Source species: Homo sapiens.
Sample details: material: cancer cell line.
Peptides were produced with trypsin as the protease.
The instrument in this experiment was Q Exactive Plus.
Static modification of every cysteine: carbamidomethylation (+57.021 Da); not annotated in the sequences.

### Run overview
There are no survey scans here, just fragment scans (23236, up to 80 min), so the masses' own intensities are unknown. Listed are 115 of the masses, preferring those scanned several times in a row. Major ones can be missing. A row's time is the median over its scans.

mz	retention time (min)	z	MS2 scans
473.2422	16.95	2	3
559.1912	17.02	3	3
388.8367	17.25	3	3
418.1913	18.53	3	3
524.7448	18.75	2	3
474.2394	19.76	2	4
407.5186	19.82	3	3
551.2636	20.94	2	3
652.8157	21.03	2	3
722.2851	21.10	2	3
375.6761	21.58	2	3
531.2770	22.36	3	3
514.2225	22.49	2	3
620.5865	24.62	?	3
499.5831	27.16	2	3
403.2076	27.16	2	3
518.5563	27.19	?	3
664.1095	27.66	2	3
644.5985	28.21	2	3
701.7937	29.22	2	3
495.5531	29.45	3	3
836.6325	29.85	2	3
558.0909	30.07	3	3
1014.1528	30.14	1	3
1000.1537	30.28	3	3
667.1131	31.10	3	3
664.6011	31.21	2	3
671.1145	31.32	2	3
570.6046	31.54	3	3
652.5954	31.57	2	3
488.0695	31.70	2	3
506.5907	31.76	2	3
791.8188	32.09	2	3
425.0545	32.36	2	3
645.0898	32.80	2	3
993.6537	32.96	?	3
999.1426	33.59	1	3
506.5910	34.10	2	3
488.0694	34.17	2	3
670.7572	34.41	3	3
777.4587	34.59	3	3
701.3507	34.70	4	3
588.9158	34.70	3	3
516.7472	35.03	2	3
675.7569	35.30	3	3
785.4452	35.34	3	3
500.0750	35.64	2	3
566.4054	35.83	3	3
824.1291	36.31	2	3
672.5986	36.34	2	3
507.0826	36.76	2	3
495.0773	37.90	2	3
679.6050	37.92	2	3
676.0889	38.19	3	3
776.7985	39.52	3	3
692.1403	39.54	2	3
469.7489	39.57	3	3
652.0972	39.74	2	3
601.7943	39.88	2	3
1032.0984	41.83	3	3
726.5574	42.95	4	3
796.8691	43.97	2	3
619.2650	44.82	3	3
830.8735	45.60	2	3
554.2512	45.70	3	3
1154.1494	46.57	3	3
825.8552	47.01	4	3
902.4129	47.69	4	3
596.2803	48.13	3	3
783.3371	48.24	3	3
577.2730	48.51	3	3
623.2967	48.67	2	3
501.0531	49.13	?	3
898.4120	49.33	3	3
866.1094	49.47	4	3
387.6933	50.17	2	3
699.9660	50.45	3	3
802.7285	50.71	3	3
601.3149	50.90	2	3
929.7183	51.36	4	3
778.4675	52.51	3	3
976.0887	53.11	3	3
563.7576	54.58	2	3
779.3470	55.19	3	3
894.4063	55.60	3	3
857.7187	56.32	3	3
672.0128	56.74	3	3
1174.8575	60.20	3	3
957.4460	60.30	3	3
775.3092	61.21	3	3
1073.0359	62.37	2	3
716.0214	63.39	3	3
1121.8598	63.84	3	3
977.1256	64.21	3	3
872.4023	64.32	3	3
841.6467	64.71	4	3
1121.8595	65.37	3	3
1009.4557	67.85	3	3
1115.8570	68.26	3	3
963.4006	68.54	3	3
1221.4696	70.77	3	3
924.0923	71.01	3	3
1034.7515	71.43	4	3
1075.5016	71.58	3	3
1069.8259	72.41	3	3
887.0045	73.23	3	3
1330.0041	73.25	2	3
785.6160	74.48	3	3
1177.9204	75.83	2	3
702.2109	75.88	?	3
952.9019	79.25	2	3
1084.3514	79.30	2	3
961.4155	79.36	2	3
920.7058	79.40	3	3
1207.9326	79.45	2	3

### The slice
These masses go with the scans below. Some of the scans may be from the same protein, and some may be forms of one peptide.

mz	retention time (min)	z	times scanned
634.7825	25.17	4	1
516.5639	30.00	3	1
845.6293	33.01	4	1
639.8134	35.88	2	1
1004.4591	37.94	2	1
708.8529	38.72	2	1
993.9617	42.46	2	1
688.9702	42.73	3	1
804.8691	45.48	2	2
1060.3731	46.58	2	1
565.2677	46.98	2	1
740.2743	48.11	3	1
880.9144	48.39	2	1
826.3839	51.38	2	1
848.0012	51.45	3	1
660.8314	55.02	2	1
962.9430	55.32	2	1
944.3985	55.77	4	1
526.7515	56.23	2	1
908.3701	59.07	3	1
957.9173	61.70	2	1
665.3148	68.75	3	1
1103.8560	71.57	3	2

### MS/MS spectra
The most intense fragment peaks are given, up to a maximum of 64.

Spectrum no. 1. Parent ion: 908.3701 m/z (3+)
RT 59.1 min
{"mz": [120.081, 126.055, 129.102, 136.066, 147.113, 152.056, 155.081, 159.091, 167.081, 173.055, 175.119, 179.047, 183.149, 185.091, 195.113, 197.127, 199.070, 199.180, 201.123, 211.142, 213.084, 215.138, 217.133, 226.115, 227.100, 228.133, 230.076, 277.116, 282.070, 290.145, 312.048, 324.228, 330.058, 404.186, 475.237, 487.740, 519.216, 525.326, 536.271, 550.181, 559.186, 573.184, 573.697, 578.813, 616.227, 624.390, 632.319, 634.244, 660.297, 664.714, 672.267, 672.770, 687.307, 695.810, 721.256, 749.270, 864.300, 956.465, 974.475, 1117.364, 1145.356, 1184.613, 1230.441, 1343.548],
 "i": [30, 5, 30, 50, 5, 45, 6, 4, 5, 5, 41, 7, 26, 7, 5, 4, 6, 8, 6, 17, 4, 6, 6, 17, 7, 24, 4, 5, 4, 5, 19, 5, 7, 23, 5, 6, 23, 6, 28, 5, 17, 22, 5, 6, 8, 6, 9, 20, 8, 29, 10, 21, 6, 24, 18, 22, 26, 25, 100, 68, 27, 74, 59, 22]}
Proposed peptide: KTSLSDLNDPIILS[Phospho]S[Phospho]DDDDDNDR (99%)
Labelled peaks:
175.119: y(1)
290.145: y(2)
404.186: y(3)
519.216: y(4)
634.244: y(5)
749.270: y(6)
864.300: y(7)
632.319: b(6)
974.475: b(9)
487.740: b(9) 2+
536.271: b(10) 2+
1184.613: b(11)
616.227: y(5)-H2O
664.714: y(11)-H3PO4 2+
721.256: y(12)-H3PO4 2+
956.465: b(9)-H2O
324.228: internal-PII

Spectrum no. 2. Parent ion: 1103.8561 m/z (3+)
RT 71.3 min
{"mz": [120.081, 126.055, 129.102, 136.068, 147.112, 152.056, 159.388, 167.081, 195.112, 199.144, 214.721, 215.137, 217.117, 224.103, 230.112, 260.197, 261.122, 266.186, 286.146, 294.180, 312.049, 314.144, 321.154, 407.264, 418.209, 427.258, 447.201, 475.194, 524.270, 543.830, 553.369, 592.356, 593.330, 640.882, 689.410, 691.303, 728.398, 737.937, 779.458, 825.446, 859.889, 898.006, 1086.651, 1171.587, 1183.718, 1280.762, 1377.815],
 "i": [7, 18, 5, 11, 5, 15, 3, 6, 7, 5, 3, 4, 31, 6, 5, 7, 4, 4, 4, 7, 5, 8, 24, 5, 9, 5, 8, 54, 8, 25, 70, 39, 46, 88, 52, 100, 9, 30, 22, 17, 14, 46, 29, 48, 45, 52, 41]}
Proposed peptide: YPLCS[Phospho]ADAAVSTTPPGS[Phospho]PPPPPPLPEPPVLK (30%); YPLCSADAAVSTT[Phospho]PPGS[Phospho]PPPPPPLPEPPVLK (30%); YPLCSADAAVS[Phospho]TTPPGS[Phospho]PPPPPPLPEPPVLK (20%); YPLCSADAAVST[Phospho]TPPGS[Phospho]PPPPPPLPEPPVLK (5%)
Labelled peaks (best match):
147.112: y(1)
260.197: y(2)
553.369: y(5)
779.458: y(7)
1086.651: y(10)
543.830: y(10) 2+
1183.718: y(11)
592.356: y(11) 2+
1280.762: y(12)
640.882: y(12) 2+
1377.815: y(13)
689.410: y(13) 2+
737.937: y(14) 2+
261.122: b(2)
129.102: y(1)-H2O
898.006: y(18)-H3PO4 2+
195.112: internal-PP
294.180: internal-PPV
407.264: internal-PPVL

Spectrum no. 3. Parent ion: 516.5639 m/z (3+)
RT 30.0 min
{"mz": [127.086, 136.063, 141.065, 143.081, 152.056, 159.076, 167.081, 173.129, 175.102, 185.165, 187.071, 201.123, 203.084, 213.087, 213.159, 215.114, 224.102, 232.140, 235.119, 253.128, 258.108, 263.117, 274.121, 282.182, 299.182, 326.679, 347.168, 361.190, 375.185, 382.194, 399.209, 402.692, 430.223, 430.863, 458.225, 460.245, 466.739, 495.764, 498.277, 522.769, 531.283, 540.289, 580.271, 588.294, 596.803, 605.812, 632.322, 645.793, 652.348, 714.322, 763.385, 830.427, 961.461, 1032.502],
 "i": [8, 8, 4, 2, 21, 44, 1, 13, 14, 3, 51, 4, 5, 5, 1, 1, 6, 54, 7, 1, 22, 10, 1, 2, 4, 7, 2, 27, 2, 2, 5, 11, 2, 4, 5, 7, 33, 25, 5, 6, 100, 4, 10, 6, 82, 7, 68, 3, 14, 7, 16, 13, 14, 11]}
Proposed peptide: DAAMAARPHS[Phospho]IDGR (99%)
Labelled peaks:
232.140: y(2)
347.168: y(3)
460.245: y(4)
580.271: y(10) 2+
645.793: y(11) 2+
430.863: y(11) 3+
187.071: b(2)
258.108: b(3)
215.114: y(2)-NH3
763.385: y(7)-H3PO4
382.194: y(7)-H3PO4 2+
495.764: y(9)-H3PO4 2+
531.283: y(10)-H3PO4 2+
596.803: y(11)-H3PO4 2+
632.322: y(12)-H3PO4 2+
159.076: a(2)
143.081: internal-AA
203.084: internal-AM
235.119: internal-PH
274.121: internal-AAM
299.182: internal-AAR
430.223: internal-MAAR

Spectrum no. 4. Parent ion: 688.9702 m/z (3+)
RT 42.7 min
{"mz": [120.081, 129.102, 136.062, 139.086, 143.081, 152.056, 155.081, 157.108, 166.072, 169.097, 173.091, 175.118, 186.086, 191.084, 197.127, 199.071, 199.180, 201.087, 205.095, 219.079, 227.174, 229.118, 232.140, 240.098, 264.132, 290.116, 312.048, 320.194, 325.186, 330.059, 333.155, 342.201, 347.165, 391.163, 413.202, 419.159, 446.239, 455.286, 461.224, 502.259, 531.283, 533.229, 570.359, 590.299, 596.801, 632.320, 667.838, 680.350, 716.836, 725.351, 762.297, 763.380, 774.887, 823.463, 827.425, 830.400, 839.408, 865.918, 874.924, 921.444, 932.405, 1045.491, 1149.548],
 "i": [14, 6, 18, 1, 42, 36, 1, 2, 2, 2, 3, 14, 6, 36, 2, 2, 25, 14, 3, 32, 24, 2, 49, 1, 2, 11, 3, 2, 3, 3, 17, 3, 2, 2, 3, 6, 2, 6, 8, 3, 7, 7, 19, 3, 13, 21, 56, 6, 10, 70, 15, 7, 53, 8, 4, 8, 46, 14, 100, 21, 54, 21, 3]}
Proposed peptide: SMAEVDAAMAARPHS[Phospho]IDGR (99%)
Labelled peaks:
175.118: y(1)
232.140: y(2)
347.165: y(3)
219.079: b(2)
290.116: b(3)
419.159: b(4)
157.108: y(1)-H2O
763.380: y(7)-H3PO4
531.283: y(10)-H3PO4 2+
596.801: y(11)-H3PO4 2+
632.320: y(12)-H3PO4 2+
667.838: y(13)-H3PO4 2+
725.351: y(14)-H3PO4 2+
774.887: y(15)-H3PO4 2+
839.408: y(16)-H3PO4 2+
874.924: y(17)-H3PO4 2+
191.084: a(2)
391.163: a(4)
143.081: internal-AA
173.091: internal-AE-CO
201.087: internal-AE
229.118: internal-EV

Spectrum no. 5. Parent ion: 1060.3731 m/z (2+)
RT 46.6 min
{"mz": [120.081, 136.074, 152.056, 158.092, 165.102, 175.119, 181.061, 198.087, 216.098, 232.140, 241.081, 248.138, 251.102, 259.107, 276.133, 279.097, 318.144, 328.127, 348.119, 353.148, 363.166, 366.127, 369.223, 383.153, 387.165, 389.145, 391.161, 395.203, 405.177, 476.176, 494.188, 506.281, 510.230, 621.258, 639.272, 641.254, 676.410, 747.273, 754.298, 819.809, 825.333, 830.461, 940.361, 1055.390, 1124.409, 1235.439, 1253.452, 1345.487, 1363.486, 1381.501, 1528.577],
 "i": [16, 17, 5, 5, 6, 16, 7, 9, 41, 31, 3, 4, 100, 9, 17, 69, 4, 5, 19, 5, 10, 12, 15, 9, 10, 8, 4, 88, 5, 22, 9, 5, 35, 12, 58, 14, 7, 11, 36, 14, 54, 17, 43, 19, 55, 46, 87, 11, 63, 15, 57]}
Proposed peptide: DYSQFQES[Phospho]DDADEDYGR (99%)
Labelled peaks:
175.119: y(1)
232.140: y(2)
395.203: y(3)
510.230: y(4)
639.272: y(5)
754.298: y(6)
825.333: y(7)
940.361: y(8)
1055.390: y(9)
279.097: b(2)
366.127: b(3)
494.188: b(4)
641.254: b(5)
158.092: y(1)-NH3
621.258: y(5)-H2O
1124.409: y(10)-H3PO4
1253.452: y(11)-H3PO4
1381.501: y(12)-H3PO4
1528.577: y(13)-H3PO4
348.119: b(3)-H2O
476.176: b(4)-H2O
251.102: a(2)
198.087: internal-SQ-H2O
216.098: internal-SQ
248.138: internal-QF-CO
276.133: internal-QF
363.166: internal-SQF
387.165: internal-FQE-H2O
405.177: internal-FQE
120.081: immonium F
136.074: immonium Y

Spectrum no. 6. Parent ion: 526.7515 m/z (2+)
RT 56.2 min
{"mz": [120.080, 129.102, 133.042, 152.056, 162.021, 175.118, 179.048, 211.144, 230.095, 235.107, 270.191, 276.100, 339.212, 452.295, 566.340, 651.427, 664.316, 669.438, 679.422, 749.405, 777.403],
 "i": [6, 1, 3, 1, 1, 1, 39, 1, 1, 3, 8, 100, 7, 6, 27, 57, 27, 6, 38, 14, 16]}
Proposed peptide: RLS[Phospho]LNLPC (99%)
Labelled peaks:
179.048: y(1)
276.100: y(2)
270.191: b(2)
664.316: b(5)
777.403: b(6)
339.212: b(3)-H3PO4
452.295: b(4)-H3PO4
566.340: b(5)-H3PO4
679.422: b(6)-H3PO4
749.405: a(6)
211.144: internal-LP
133.042: immonium C(cam)

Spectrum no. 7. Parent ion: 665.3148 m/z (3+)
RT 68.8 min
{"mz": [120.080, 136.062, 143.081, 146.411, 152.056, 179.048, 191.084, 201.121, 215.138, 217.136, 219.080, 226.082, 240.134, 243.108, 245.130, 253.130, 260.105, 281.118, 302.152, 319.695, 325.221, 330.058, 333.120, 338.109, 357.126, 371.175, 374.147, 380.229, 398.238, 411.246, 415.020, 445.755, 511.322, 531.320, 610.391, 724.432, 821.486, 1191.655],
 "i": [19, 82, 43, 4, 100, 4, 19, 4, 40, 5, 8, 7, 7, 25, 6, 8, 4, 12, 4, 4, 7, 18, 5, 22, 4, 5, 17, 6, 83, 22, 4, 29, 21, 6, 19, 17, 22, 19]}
Proposed peptide: SMNQMLMGLS[Phospho]PNVLPGPK (99%)
Labelled peaks:
398.238: y(4)
511.322: y(5)
610.391: y(6)
724.432: y(7)
821.486: y(8)
411.246: y(8) 2+
219.080: b(2)
333.120: b(3)
380.229: y(4)-H2O
445.755: y(9)-H3PO4 2+
1191.655: y(12)-H3PO4
191.084: a(2)
302.152: internal-LMG
338.109: internal-GLS[Phospho]
374.147: internal-MNQ

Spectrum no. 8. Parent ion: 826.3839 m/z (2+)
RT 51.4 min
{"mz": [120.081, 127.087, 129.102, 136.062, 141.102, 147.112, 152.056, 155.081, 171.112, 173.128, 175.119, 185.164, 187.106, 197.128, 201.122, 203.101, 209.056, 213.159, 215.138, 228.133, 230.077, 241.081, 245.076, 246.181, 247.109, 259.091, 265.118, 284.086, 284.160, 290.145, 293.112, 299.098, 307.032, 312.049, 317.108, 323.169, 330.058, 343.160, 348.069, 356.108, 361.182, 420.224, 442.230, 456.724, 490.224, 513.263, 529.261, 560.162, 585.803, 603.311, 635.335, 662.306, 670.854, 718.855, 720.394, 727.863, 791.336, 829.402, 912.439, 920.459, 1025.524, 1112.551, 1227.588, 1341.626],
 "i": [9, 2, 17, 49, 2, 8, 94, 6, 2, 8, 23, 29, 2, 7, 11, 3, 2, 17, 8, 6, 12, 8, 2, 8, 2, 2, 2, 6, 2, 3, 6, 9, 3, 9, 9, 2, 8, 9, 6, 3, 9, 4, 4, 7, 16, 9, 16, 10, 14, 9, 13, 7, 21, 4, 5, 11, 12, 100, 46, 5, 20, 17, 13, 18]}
Proposed peptide: VLNDSLT[Phospho]PEIEADR (99%)
Labelled peaks:
175.119: y(1)
290.145: y(2)
361.182: y(3)
490.224: y(4)
603.311: y(5)
829.402: y(7)
213.159: b(2)
442.230: b(4)
529.261: b(5)
912.439: y(8)-H3PO4
456.724: y(8)-H3PO4 2+
1025.524: y(9)-H3PO4
513.263: y(9)-H3PO4 2+
1112.551: y(10)-H3PO4
1227.588: y(11)-H3PO4
1341.626: y(12)-H3PO4
727.863: y(13)-H3PO4 2+
185.164: a(2)
173.128: internal-SL-CO
201.122: internal-SL
228.133: internal-LN
230.077: internal-ND
299.098: internal-NDS-H2O
317.108: internal-NDS
343.160: internal-LND

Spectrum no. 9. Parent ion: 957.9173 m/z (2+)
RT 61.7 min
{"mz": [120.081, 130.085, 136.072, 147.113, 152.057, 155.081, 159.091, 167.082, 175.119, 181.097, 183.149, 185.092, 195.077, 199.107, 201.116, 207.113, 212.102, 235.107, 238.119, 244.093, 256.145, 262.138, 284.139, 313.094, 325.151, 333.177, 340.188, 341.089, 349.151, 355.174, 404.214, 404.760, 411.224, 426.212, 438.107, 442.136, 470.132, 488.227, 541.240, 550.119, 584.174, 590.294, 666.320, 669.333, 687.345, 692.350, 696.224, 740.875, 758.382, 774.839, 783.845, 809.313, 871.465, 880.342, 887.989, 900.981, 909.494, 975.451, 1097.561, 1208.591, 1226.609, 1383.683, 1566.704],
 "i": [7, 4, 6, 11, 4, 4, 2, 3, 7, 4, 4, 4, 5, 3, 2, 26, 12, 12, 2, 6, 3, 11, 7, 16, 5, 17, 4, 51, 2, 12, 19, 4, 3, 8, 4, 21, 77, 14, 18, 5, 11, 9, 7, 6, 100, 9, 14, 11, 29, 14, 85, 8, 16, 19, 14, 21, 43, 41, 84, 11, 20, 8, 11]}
Proposed peptide: SFNPY[Phospho]EPELAPWAADK (99%)
Labelled peaks:
147.113: y(1)
262.138: y(2)
333.177: y(3)
404.214: y(4)
590.294: y(5)
687.345: y(6)
758.382: y(7)
871.465: y(8)
1097.561: y(10)
1226.609: y(11)
783.845: y(13) 2+
235.107: b(2)
349.151: b(3)
130.085: y(1)-NH3
669.333: y(6)-H2O
1208.591: y(11)-H2O
774.839: y(13)-H2O 2+
207.113: a(2)
212.102: internal-NP
256.145: internal-PW-CO
284.139: internal-PW
313.094: internal-PY[Phospho]-CO
340.188: internal-PEL
341.089: internal-PY[Phospho]
355.174: internal-APW
411.224: internal-PELA
426.212: internal-APWA
470.132: internal-PY[Phospho]E
541.240: internal-PWAAD
584.174: internal-NPY[Phospho]E
696.224: internal-PY[Phospho]EPE
809.313: internal-PY[Phospho]EPEL
120.081: immonium F
159.091: immonium W

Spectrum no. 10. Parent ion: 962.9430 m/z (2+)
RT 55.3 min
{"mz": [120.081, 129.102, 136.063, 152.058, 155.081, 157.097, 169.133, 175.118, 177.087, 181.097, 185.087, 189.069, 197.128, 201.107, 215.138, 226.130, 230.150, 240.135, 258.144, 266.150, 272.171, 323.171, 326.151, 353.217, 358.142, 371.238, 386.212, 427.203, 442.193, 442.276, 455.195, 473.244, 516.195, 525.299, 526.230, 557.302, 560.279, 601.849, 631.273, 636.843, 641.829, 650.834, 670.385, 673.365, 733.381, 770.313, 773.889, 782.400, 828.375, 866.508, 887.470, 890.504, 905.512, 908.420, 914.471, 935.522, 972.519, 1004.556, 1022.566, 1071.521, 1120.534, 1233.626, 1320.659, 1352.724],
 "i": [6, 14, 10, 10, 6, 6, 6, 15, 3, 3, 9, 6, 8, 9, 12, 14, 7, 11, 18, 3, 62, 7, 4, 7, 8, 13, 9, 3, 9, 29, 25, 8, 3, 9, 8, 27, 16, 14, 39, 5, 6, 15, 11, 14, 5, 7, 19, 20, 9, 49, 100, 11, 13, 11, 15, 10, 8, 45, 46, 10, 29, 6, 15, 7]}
Proposed peptide: GMSSNQSISS[Phospho]PVLDAVPR (95%); GMSSNQSIS[Phospho]SPVLDAVPR (5%)
Labelled peaks (best match):
175.118: y(1)
272.171: y(2)
371.238: y(3)
442.276: y(4)
557.302: y(5)
670.385: y(6)
866.508: y(8)
1120.534: y(10)
1233.626: y(11)
1320.659: y(12)
189.069: b(2)
935.522: y(9)-H3PO4
1022.566: y(10)-H3PO4

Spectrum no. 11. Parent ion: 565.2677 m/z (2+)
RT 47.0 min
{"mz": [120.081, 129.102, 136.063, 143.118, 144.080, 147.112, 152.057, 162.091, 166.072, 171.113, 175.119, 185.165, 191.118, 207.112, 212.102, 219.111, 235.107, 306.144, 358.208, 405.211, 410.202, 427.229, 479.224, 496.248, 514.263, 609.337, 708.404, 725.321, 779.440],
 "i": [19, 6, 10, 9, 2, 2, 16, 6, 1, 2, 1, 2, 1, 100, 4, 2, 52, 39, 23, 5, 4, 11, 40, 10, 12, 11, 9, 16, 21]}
Proposed peptide: SFAVLSS[Phospho]PNK (95%)
Labelled peaks:
147.112: y(1)
358.208: y(3)
725.321: y(6)
235.107: b(2)
306.144: b(3)
405.211: b(4)
129.102: y(1)-H2O
427.229: y(4)-H3PO4
514.263: y(5)-H3PO4
207.112: a(2)
143.118: internal-AV-CO
171.113: internal-AV
191.118: internal-FA-CO
212.102: internal-PN
219.111: internal-FA
120.081: immonium F

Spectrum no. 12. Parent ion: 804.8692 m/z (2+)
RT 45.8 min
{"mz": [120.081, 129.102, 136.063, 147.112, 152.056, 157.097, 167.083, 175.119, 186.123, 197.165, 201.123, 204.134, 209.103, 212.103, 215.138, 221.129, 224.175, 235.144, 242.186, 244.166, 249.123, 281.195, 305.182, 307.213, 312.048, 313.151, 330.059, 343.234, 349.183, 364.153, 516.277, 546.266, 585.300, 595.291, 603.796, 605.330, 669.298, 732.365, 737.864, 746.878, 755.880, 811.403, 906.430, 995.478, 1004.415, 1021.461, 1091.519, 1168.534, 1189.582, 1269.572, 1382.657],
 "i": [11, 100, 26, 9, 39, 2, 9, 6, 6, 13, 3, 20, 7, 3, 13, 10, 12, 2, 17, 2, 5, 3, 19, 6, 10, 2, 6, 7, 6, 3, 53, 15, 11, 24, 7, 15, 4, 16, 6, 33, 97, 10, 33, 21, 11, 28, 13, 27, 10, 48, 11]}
Proposed peptide: KLTFDSSFS[Phospho]PNTGK (98%)
Labelled peaks:
147.112: y(1)
204.134: y(2)
305.182: y(3)
516.277: y(5)
1004.415: y(9)
242.186: b(2)
343.234: b(3)
605.330: b(5)
129.102: y(1)-H2O
186.123: y(2)-H2O
585.300: y(6)-H3PO4
732.365: y(7)-H3PO4
906.430: y(9)-H3PO4
1021.461: y(10)-H3PO4
1168.534: y(11)-H3PO4
1269.572: y(12)-H3PO4
1382.657: y(13)-H3PO4
224.175: b(2)-H2O
995.478: b(9)-H3PO4
603.796: b(11)-H3PO4 2+
755.880: prec-H3PO4 2+
212.103: internal-PN
215.138: internal-LT
221.129: internal-TF-CO
249.123: internal-TF
313.151: internal-PNT
120.081: immonium F

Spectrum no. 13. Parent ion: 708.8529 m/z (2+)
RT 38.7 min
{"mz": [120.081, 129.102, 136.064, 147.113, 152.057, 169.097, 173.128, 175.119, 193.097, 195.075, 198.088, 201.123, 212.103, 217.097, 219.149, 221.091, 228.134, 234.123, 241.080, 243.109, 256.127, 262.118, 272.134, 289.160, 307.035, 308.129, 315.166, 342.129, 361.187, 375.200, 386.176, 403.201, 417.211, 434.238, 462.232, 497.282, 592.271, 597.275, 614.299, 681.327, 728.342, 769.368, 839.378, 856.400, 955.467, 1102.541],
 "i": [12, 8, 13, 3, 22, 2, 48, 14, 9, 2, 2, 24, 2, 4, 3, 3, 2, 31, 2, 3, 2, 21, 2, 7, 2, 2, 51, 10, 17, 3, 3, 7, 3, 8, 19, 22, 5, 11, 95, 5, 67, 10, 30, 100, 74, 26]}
Proposed peptide: SINFVQNPNNNR (99%)
Labelled peaks:
175.119: y(1)
289.160: y(2)
403.201: y(3)
614.299: y(5)
728.342: y(6)
856.400: y(7)
955.467: y(8)
1102.541: y(9)
201.123: b(2)
315.166: b(3)
462.232: b(4)
272.134: y(2)-NH3
386.176: y(3)-NH3
597.275: y(5)-NH3
839.378: y(7)-NH3
173.128: a(2)
434.238: a(4)
212.103: internal-NP
228.134: internal-IN
234.123: internal-NF-CO
243.109: internal-QN
262.118: internal-NF
361.187: internal-NFV
375.200: internal-INF
120.081: immonium F

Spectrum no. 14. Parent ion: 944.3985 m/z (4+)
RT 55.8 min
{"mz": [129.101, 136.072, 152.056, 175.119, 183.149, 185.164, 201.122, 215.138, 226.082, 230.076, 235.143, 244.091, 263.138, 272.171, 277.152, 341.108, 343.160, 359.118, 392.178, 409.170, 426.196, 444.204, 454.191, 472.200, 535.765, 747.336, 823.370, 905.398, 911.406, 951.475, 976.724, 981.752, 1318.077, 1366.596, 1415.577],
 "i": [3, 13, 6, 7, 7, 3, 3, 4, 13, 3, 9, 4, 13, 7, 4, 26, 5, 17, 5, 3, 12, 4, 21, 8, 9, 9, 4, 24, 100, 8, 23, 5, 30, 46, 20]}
Proposed peptide: ENDLYVLPPLQEEEKHS[Phospho]S[Phospho]EEEDEKEWQER (55%)
Labelled peaks:
175.119: y(1)
747.336: y(5)
976.724: y(22) 3+
244.091: b(2)
359.118: b(3)
472.200: b(4)
1415.577: y(22)-H3PO4 2+
226.082: b(2)-H2O
341.108: b(3)-H2O
454.191: b(4)-H2O
444.204: a(4)
343.160: internal-NDL
392.178: internal-DLY
136.072: immonium Y

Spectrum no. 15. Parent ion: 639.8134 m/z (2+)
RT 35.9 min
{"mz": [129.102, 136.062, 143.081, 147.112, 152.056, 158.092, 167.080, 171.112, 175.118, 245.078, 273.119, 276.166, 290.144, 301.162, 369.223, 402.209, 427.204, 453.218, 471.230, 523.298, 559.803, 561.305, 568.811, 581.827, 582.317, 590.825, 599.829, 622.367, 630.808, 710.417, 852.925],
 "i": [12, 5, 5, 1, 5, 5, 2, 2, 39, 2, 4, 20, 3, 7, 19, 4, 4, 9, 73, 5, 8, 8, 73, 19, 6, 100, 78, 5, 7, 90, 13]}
Proposed peptide: SGRTS[Phospho]PPLLDR (99%)
Labelled peaks:
175.118: y(1)
290.144: y(2)
710.417: y(6)
301.162: b(3)
402.209: b(4)
158.092: y(1)-NH3
273.119: y(2)-NH3
471.230: b(5)-H3PO4
590.825: prec-H3PO4 2+
630.808: prec-H2O 2+

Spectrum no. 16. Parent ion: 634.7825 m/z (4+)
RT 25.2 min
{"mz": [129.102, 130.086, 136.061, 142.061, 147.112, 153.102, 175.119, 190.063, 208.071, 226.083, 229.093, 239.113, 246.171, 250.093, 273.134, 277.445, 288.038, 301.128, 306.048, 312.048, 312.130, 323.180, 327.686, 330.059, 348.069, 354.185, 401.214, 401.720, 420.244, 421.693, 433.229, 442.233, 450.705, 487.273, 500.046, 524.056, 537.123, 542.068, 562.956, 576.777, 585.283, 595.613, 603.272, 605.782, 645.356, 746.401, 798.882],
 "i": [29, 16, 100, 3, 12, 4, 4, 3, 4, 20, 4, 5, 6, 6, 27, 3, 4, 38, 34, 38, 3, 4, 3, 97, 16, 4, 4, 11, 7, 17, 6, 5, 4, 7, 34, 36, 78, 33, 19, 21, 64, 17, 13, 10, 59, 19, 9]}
Proposed peptide: HYTGDKAS[Phospho]PDQNASTHTPQSSVK (80%); HYT[Phospho]GDKASPDQNASTHTPQSSVK (5%)
Labelled peaks (best match):
147.112: y(1)
420.244: y(4)
645.356: y(6)
323.180: y(6) 2+
746.401: y(7)
442.233: y(8) 2+
798.882: y(15) 2+
301.128: b(2)
129.102: y(1)-H2O
130.086: y(1)-NH3
433.229: y(8)-H2O 2+
142.061: b(2)-H2O 2+
421.693: b(8)-H3PO4 2+
273.134: a(2)

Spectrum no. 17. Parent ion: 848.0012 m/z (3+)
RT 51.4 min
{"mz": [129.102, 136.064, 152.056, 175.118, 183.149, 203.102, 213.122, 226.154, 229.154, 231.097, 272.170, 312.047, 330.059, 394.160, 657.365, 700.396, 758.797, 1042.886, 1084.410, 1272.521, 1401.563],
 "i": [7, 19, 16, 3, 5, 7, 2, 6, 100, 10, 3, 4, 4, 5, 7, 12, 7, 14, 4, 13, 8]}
Proposed peptide: SCFHSHMNTAVEDAS[Phospho]DDESIPI (30%); SCFHSHMNTAVEDASDDES[Phospho]IPI (25%)
Labelled peaks (best match):
229.154: y(2)
1272.521: b(11)
1401.563: b(12)
758.797: b(13) 2+
1084.410: b(9)-H2O

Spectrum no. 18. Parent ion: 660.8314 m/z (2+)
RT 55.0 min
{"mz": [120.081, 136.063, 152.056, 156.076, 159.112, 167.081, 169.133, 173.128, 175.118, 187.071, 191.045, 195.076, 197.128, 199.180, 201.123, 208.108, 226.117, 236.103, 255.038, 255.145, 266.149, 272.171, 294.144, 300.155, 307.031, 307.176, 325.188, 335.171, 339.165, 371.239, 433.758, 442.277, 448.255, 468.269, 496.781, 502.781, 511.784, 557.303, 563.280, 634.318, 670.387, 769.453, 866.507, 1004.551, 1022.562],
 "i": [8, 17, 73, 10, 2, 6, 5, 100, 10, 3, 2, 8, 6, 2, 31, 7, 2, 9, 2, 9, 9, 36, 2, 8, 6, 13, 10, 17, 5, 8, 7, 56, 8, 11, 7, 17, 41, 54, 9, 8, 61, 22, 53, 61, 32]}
Relative to scan 10, the neutral mass is about 604.22 Da lighter. Recurring here: that scan's y(1), y(2), y(3), y(4), y(5), y(6) and y(8).
Proposed peptide: SISS[Phospho]PVLDAVPR (95%)
Labelled peaks:
175.118: y(1)
272.171: y(2)
371.239: y(3)
442.277: y(4)
557.303: y(5)
670.387: y(6)
769.453: y(7)
866.507: y(8)
433.758: y(8) 2+
201.123: b(2)
255.145: y(2)-NH3
468.269: y(9)-H3PO4 2+
1022.562: y(10)-H3PO4
511.784: y(10)-H3PO4 2+
173.128: a(2)
169.133: internal-PV-CO
187.071: internal-DA
197.128: internal-PV
255.038: internal-SS[Phospho]
300.155: internal-LDA

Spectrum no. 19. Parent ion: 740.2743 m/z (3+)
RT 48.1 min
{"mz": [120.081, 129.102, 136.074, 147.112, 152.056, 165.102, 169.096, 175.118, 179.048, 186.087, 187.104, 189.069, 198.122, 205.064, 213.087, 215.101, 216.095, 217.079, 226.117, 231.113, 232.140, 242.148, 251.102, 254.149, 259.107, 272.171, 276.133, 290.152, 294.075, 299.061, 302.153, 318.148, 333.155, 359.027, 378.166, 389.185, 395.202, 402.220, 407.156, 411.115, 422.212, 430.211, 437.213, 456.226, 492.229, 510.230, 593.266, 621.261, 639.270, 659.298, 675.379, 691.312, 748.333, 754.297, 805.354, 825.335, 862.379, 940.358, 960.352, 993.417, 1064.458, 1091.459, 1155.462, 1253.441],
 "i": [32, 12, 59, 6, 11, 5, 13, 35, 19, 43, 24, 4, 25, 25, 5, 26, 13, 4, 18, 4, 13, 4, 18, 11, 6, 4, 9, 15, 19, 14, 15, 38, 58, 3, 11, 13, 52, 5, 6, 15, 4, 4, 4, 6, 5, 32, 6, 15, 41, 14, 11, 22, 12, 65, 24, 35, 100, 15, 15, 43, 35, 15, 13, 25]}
Relative to scan 5, this peptide measures about 99.07 Da heavier. Recurring here: that scan's y(1), y(2), y(3), y(4), y(5), y(6), y(7) and y(8). Moved by the same mass: scan 5's b(2) to 378.166 (b(3) here).
Proposed peptide: VDYSQFQES[Phospho]DDADEDYGR (90%); VDYS[Phospho]QFQESDDADEDYGR (5%)
Labelled peaks (best match):
175.118: y(1)
232.140: y(2)
395.202: y(3)
510.230: y(4)
639.270: y(5)
754.297: y(6)
825.335: y(7)
940.358: y(8)
215.101: b(2)
378.166: b(3)
621.261: y(5)-H2O
1253.441: y(11)-H3PO4
187.104: a(2)
120.081: immonium F
136.074: immonium Y

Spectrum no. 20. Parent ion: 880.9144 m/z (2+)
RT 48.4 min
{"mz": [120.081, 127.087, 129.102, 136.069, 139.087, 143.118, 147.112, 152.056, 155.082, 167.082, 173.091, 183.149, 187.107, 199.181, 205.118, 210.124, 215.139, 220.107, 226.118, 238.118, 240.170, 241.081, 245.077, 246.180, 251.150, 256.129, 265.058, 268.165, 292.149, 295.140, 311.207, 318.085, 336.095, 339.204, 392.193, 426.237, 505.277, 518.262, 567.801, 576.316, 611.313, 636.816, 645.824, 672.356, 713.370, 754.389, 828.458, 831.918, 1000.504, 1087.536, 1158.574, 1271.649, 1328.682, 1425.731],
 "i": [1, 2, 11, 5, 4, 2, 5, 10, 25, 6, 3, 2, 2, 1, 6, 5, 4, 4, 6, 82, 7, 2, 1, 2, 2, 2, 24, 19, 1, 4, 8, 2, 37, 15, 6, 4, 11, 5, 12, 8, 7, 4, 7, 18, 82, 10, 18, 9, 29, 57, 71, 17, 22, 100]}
Proposed peptide: S[Phospho]PAPGLASGDRPPSVSSV (99%)
Labelled peaks:
205.118: y(2)
292.149: y(3)
672.356: y(7)
828.458: y(8)
1000.504: y(10)
1087.536: y(11)
1158.574: y(12)
1271.649: y(13)
1328.682: y(14)
1425.731: y(15)
713.370: y(15) 2+
265.058: b(2)
336.095: b(3)
187.107: y(2)-H2O
167.082: b(2)-H3PO4
238.118: b(3)-H3PO4
318.085: b(3)-H2O
392.193: b(5)-H3PO4
505.277: b(6)-H3PO4
576.316: b(7)-H3PO4
636.816: b(14)-H3PO4 2+
831.918: prec-H3PO4 2+
127.087: internal-PG-CO
155.082: internal-PG
226.118: internal-APG
268.165: internal-PGL
339.204: internal-APGL
426.237: internal-PGLAS

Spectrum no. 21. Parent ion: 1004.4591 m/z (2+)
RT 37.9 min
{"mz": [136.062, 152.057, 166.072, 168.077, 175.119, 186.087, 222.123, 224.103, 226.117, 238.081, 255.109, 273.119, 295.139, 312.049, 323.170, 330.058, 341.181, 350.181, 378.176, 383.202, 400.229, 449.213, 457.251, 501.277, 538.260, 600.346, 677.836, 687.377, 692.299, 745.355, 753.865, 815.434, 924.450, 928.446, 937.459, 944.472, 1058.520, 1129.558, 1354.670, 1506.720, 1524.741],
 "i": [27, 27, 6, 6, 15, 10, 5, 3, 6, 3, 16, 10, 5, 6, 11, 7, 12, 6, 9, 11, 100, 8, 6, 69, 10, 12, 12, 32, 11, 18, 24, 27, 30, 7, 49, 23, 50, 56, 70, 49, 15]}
Proposed peptide: QGSITS[Phospho]PQANEQSVTPQR (80%); QGSIT[Phospho]SPQANEQSVTPQR (15%)
Labelled peaks (best match):
175.119: y(1)
400.229: y(3)
501.277: y(4)
600.346: y(5)
687.377: y(6)
815.434: y(7)
944.472: y(8)
1058.520: y(9)
1129.558: y(10)
1354.670: y(12)
677.836: y(12) 2+
186.087: b(2)
273.119: b(3)
383.202: y(3)-NH3
1524.741: y(14)-H3PO4
168.077: b(2)-H2O
255.109: b(3)-H2O
226.117: internal-PQ

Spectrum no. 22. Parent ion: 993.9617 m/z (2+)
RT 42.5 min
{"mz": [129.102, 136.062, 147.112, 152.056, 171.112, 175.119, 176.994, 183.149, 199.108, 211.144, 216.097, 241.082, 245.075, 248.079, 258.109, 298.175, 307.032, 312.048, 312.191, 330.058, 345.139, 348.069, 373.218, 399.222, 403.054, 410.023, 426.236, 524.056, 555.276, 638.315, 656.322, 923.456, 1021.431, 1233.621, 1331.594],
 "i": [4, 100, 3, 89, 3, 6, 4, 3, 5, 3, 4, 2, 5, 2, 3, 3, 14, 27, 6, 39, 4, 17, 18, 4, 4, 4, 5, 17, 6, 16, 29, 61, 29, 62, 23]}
Proposed peptide: TPLSQEPVNPPSEAS[Phospho]PTR (80%); TPLSQEPVNPPS[Phospho]EASPTR (10%)
Labelled peaks (best match):
175.119: y(1)
373.218: y(3)
1021.431: y(9)
1331.594: y(12)
199.108: b(2)
312.191: b(3)
399.222: b(4)
656.322: b(6)
923.456: y(9)-H3PO4
1233.621: y(12)-H3PO4
638.315: b(6)-H2O
171.112: a(2)
183.149: internal-PL-CO
211.144: internal-PL
216.097: internal-SQ
258.109: internal-QE
298.175: internal-PLS
345.139: internal-SQE
426.236: internal-PLSQ
555.276: internal-PLSQE

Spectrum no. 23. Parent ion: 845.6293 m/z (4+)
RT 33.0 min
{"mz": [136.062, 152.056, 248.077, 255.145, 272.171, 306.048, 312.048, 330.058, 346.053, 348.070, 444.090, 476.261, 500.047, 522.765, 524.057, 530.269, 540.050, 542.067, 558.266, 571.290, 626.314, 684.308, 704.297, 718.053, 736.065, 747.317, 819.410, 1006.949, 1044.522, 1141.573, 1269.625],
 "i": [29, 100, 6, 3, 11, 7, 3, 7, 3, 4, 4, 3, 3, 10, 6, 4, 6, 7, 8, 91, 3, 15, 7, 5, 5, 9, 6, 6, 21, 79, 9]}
Proposed peptide: none found

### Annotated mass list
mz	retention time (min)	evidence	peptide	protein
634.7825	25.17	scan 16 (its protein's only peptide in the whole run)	HYTGDKAS[Phospho]PDQNASTHTPQSSVK (site uncertain)	CLINT1 (rests on one peptide)
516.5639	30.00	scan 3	DAAMAARPHS[Phospho]IDGR	HNRNPA2B1
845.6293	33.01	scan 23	unknown	-
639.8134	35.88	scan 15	SGRTS[Phospho]PPLLDR	SRRM2
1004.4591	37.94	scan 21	QGSITS[Phospho]PQANEQSVTPQR (site uncertain)	SRRM2
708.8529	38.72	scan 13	SINFVQNPNNNR	TTC1
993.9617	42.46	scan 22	TPLSQEPVNPPSEAS[Phospho]PTR (site uncertain)	SRRM2
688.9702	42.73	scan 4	SMAEVDAAMAARPHS[Phospho]IDGR	HNRNPA2B1
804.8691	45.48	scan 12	KLTFDSSFS[Phospho]PNTGK	VDAC1
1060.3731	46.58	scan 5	DYSQFQES[Phospho]DDADEDYGR	NUCKS1
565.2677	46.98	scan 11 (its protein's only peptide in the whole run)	SFAVLSS[Phospho]PNK	CDCA2 (rests on one peptide)
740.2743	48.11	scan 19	VDYSQFQES[Phospho]DDADEDYGR (site uncertain)	NUCKS1
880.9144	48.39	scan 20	S[Phospho]PAPGLASGDRPPSVSSV	NCOR2
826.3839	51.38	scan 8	VLNDSLT[Phospho]PEIEADR	DACH1
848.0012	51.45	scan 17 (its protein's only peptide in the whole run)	SCFHSHMNTAVEDAS[Phospho]DDESIPI (only a guess)	ZZZ3, if the peptide is right (rests on one peptide)
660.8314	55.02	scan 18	SISS[Phospho]PVLDAVPR	SRRM2
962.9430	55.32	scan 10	GMSSNQSISS[Phospho]PVLDAVPR (site uncertain)	SRRM2
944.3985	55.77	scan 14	ENDLYVLPPLQEEEKHS[Phospho]S[Phospho]EEEDEKEWQER (uncertain)	ERCC5, if the peptide is right
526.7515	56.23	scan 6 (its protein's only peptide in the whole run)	RLS[Phospho]LNLPC	GAB3 (rests on one peptide)
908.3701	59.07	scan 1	KTSLSDLNDPIILS[Phospho]S[Phospho]DDDDDNDR	SENP6
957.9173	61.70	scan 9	SFNPY[Phospho]EPELAPWAADK	SYK
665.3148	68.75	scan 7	SMNQMLMGLS[Phospho]PNVLPGPK	DACH1
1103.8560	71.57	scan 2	YPLCS[Phospho]ADAAVSTTPPGS[Phospho]PPPPPPLPEPPVLK (site uncertain)	DIDO1

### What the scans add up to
- Scans 3 and 4: 2 peptides of Heterogeneous nuclear ribonucleoproteins A2/B1 (HNRNPA2B1, P22626). These scans cover residues 71-89 of its 353 residues.
- Scans 5 and 19: 2 peptides of Nuclear ubiquitous casein and cyclin-dependent kinase substrate 1 (NUCKS1, Q9H1E3). These scans cover residues 11-28 of its 243 residues.
- Scans 7 and 8: 2 peptides of Dachshund homolog 1 (DACH1, Q9UI36). These scans cover residues 538-555 and 721-734 of its 758 residues.
- Scans 10, 15, 18, 21 and 22: 5 peptides of Serine/arginine repetitive matrix protein 2 (SRRM2, Q9UQ35). These scans cover residues 384-401, 852-869, 1395-1412 and 2394-2404 of its 2752 residues.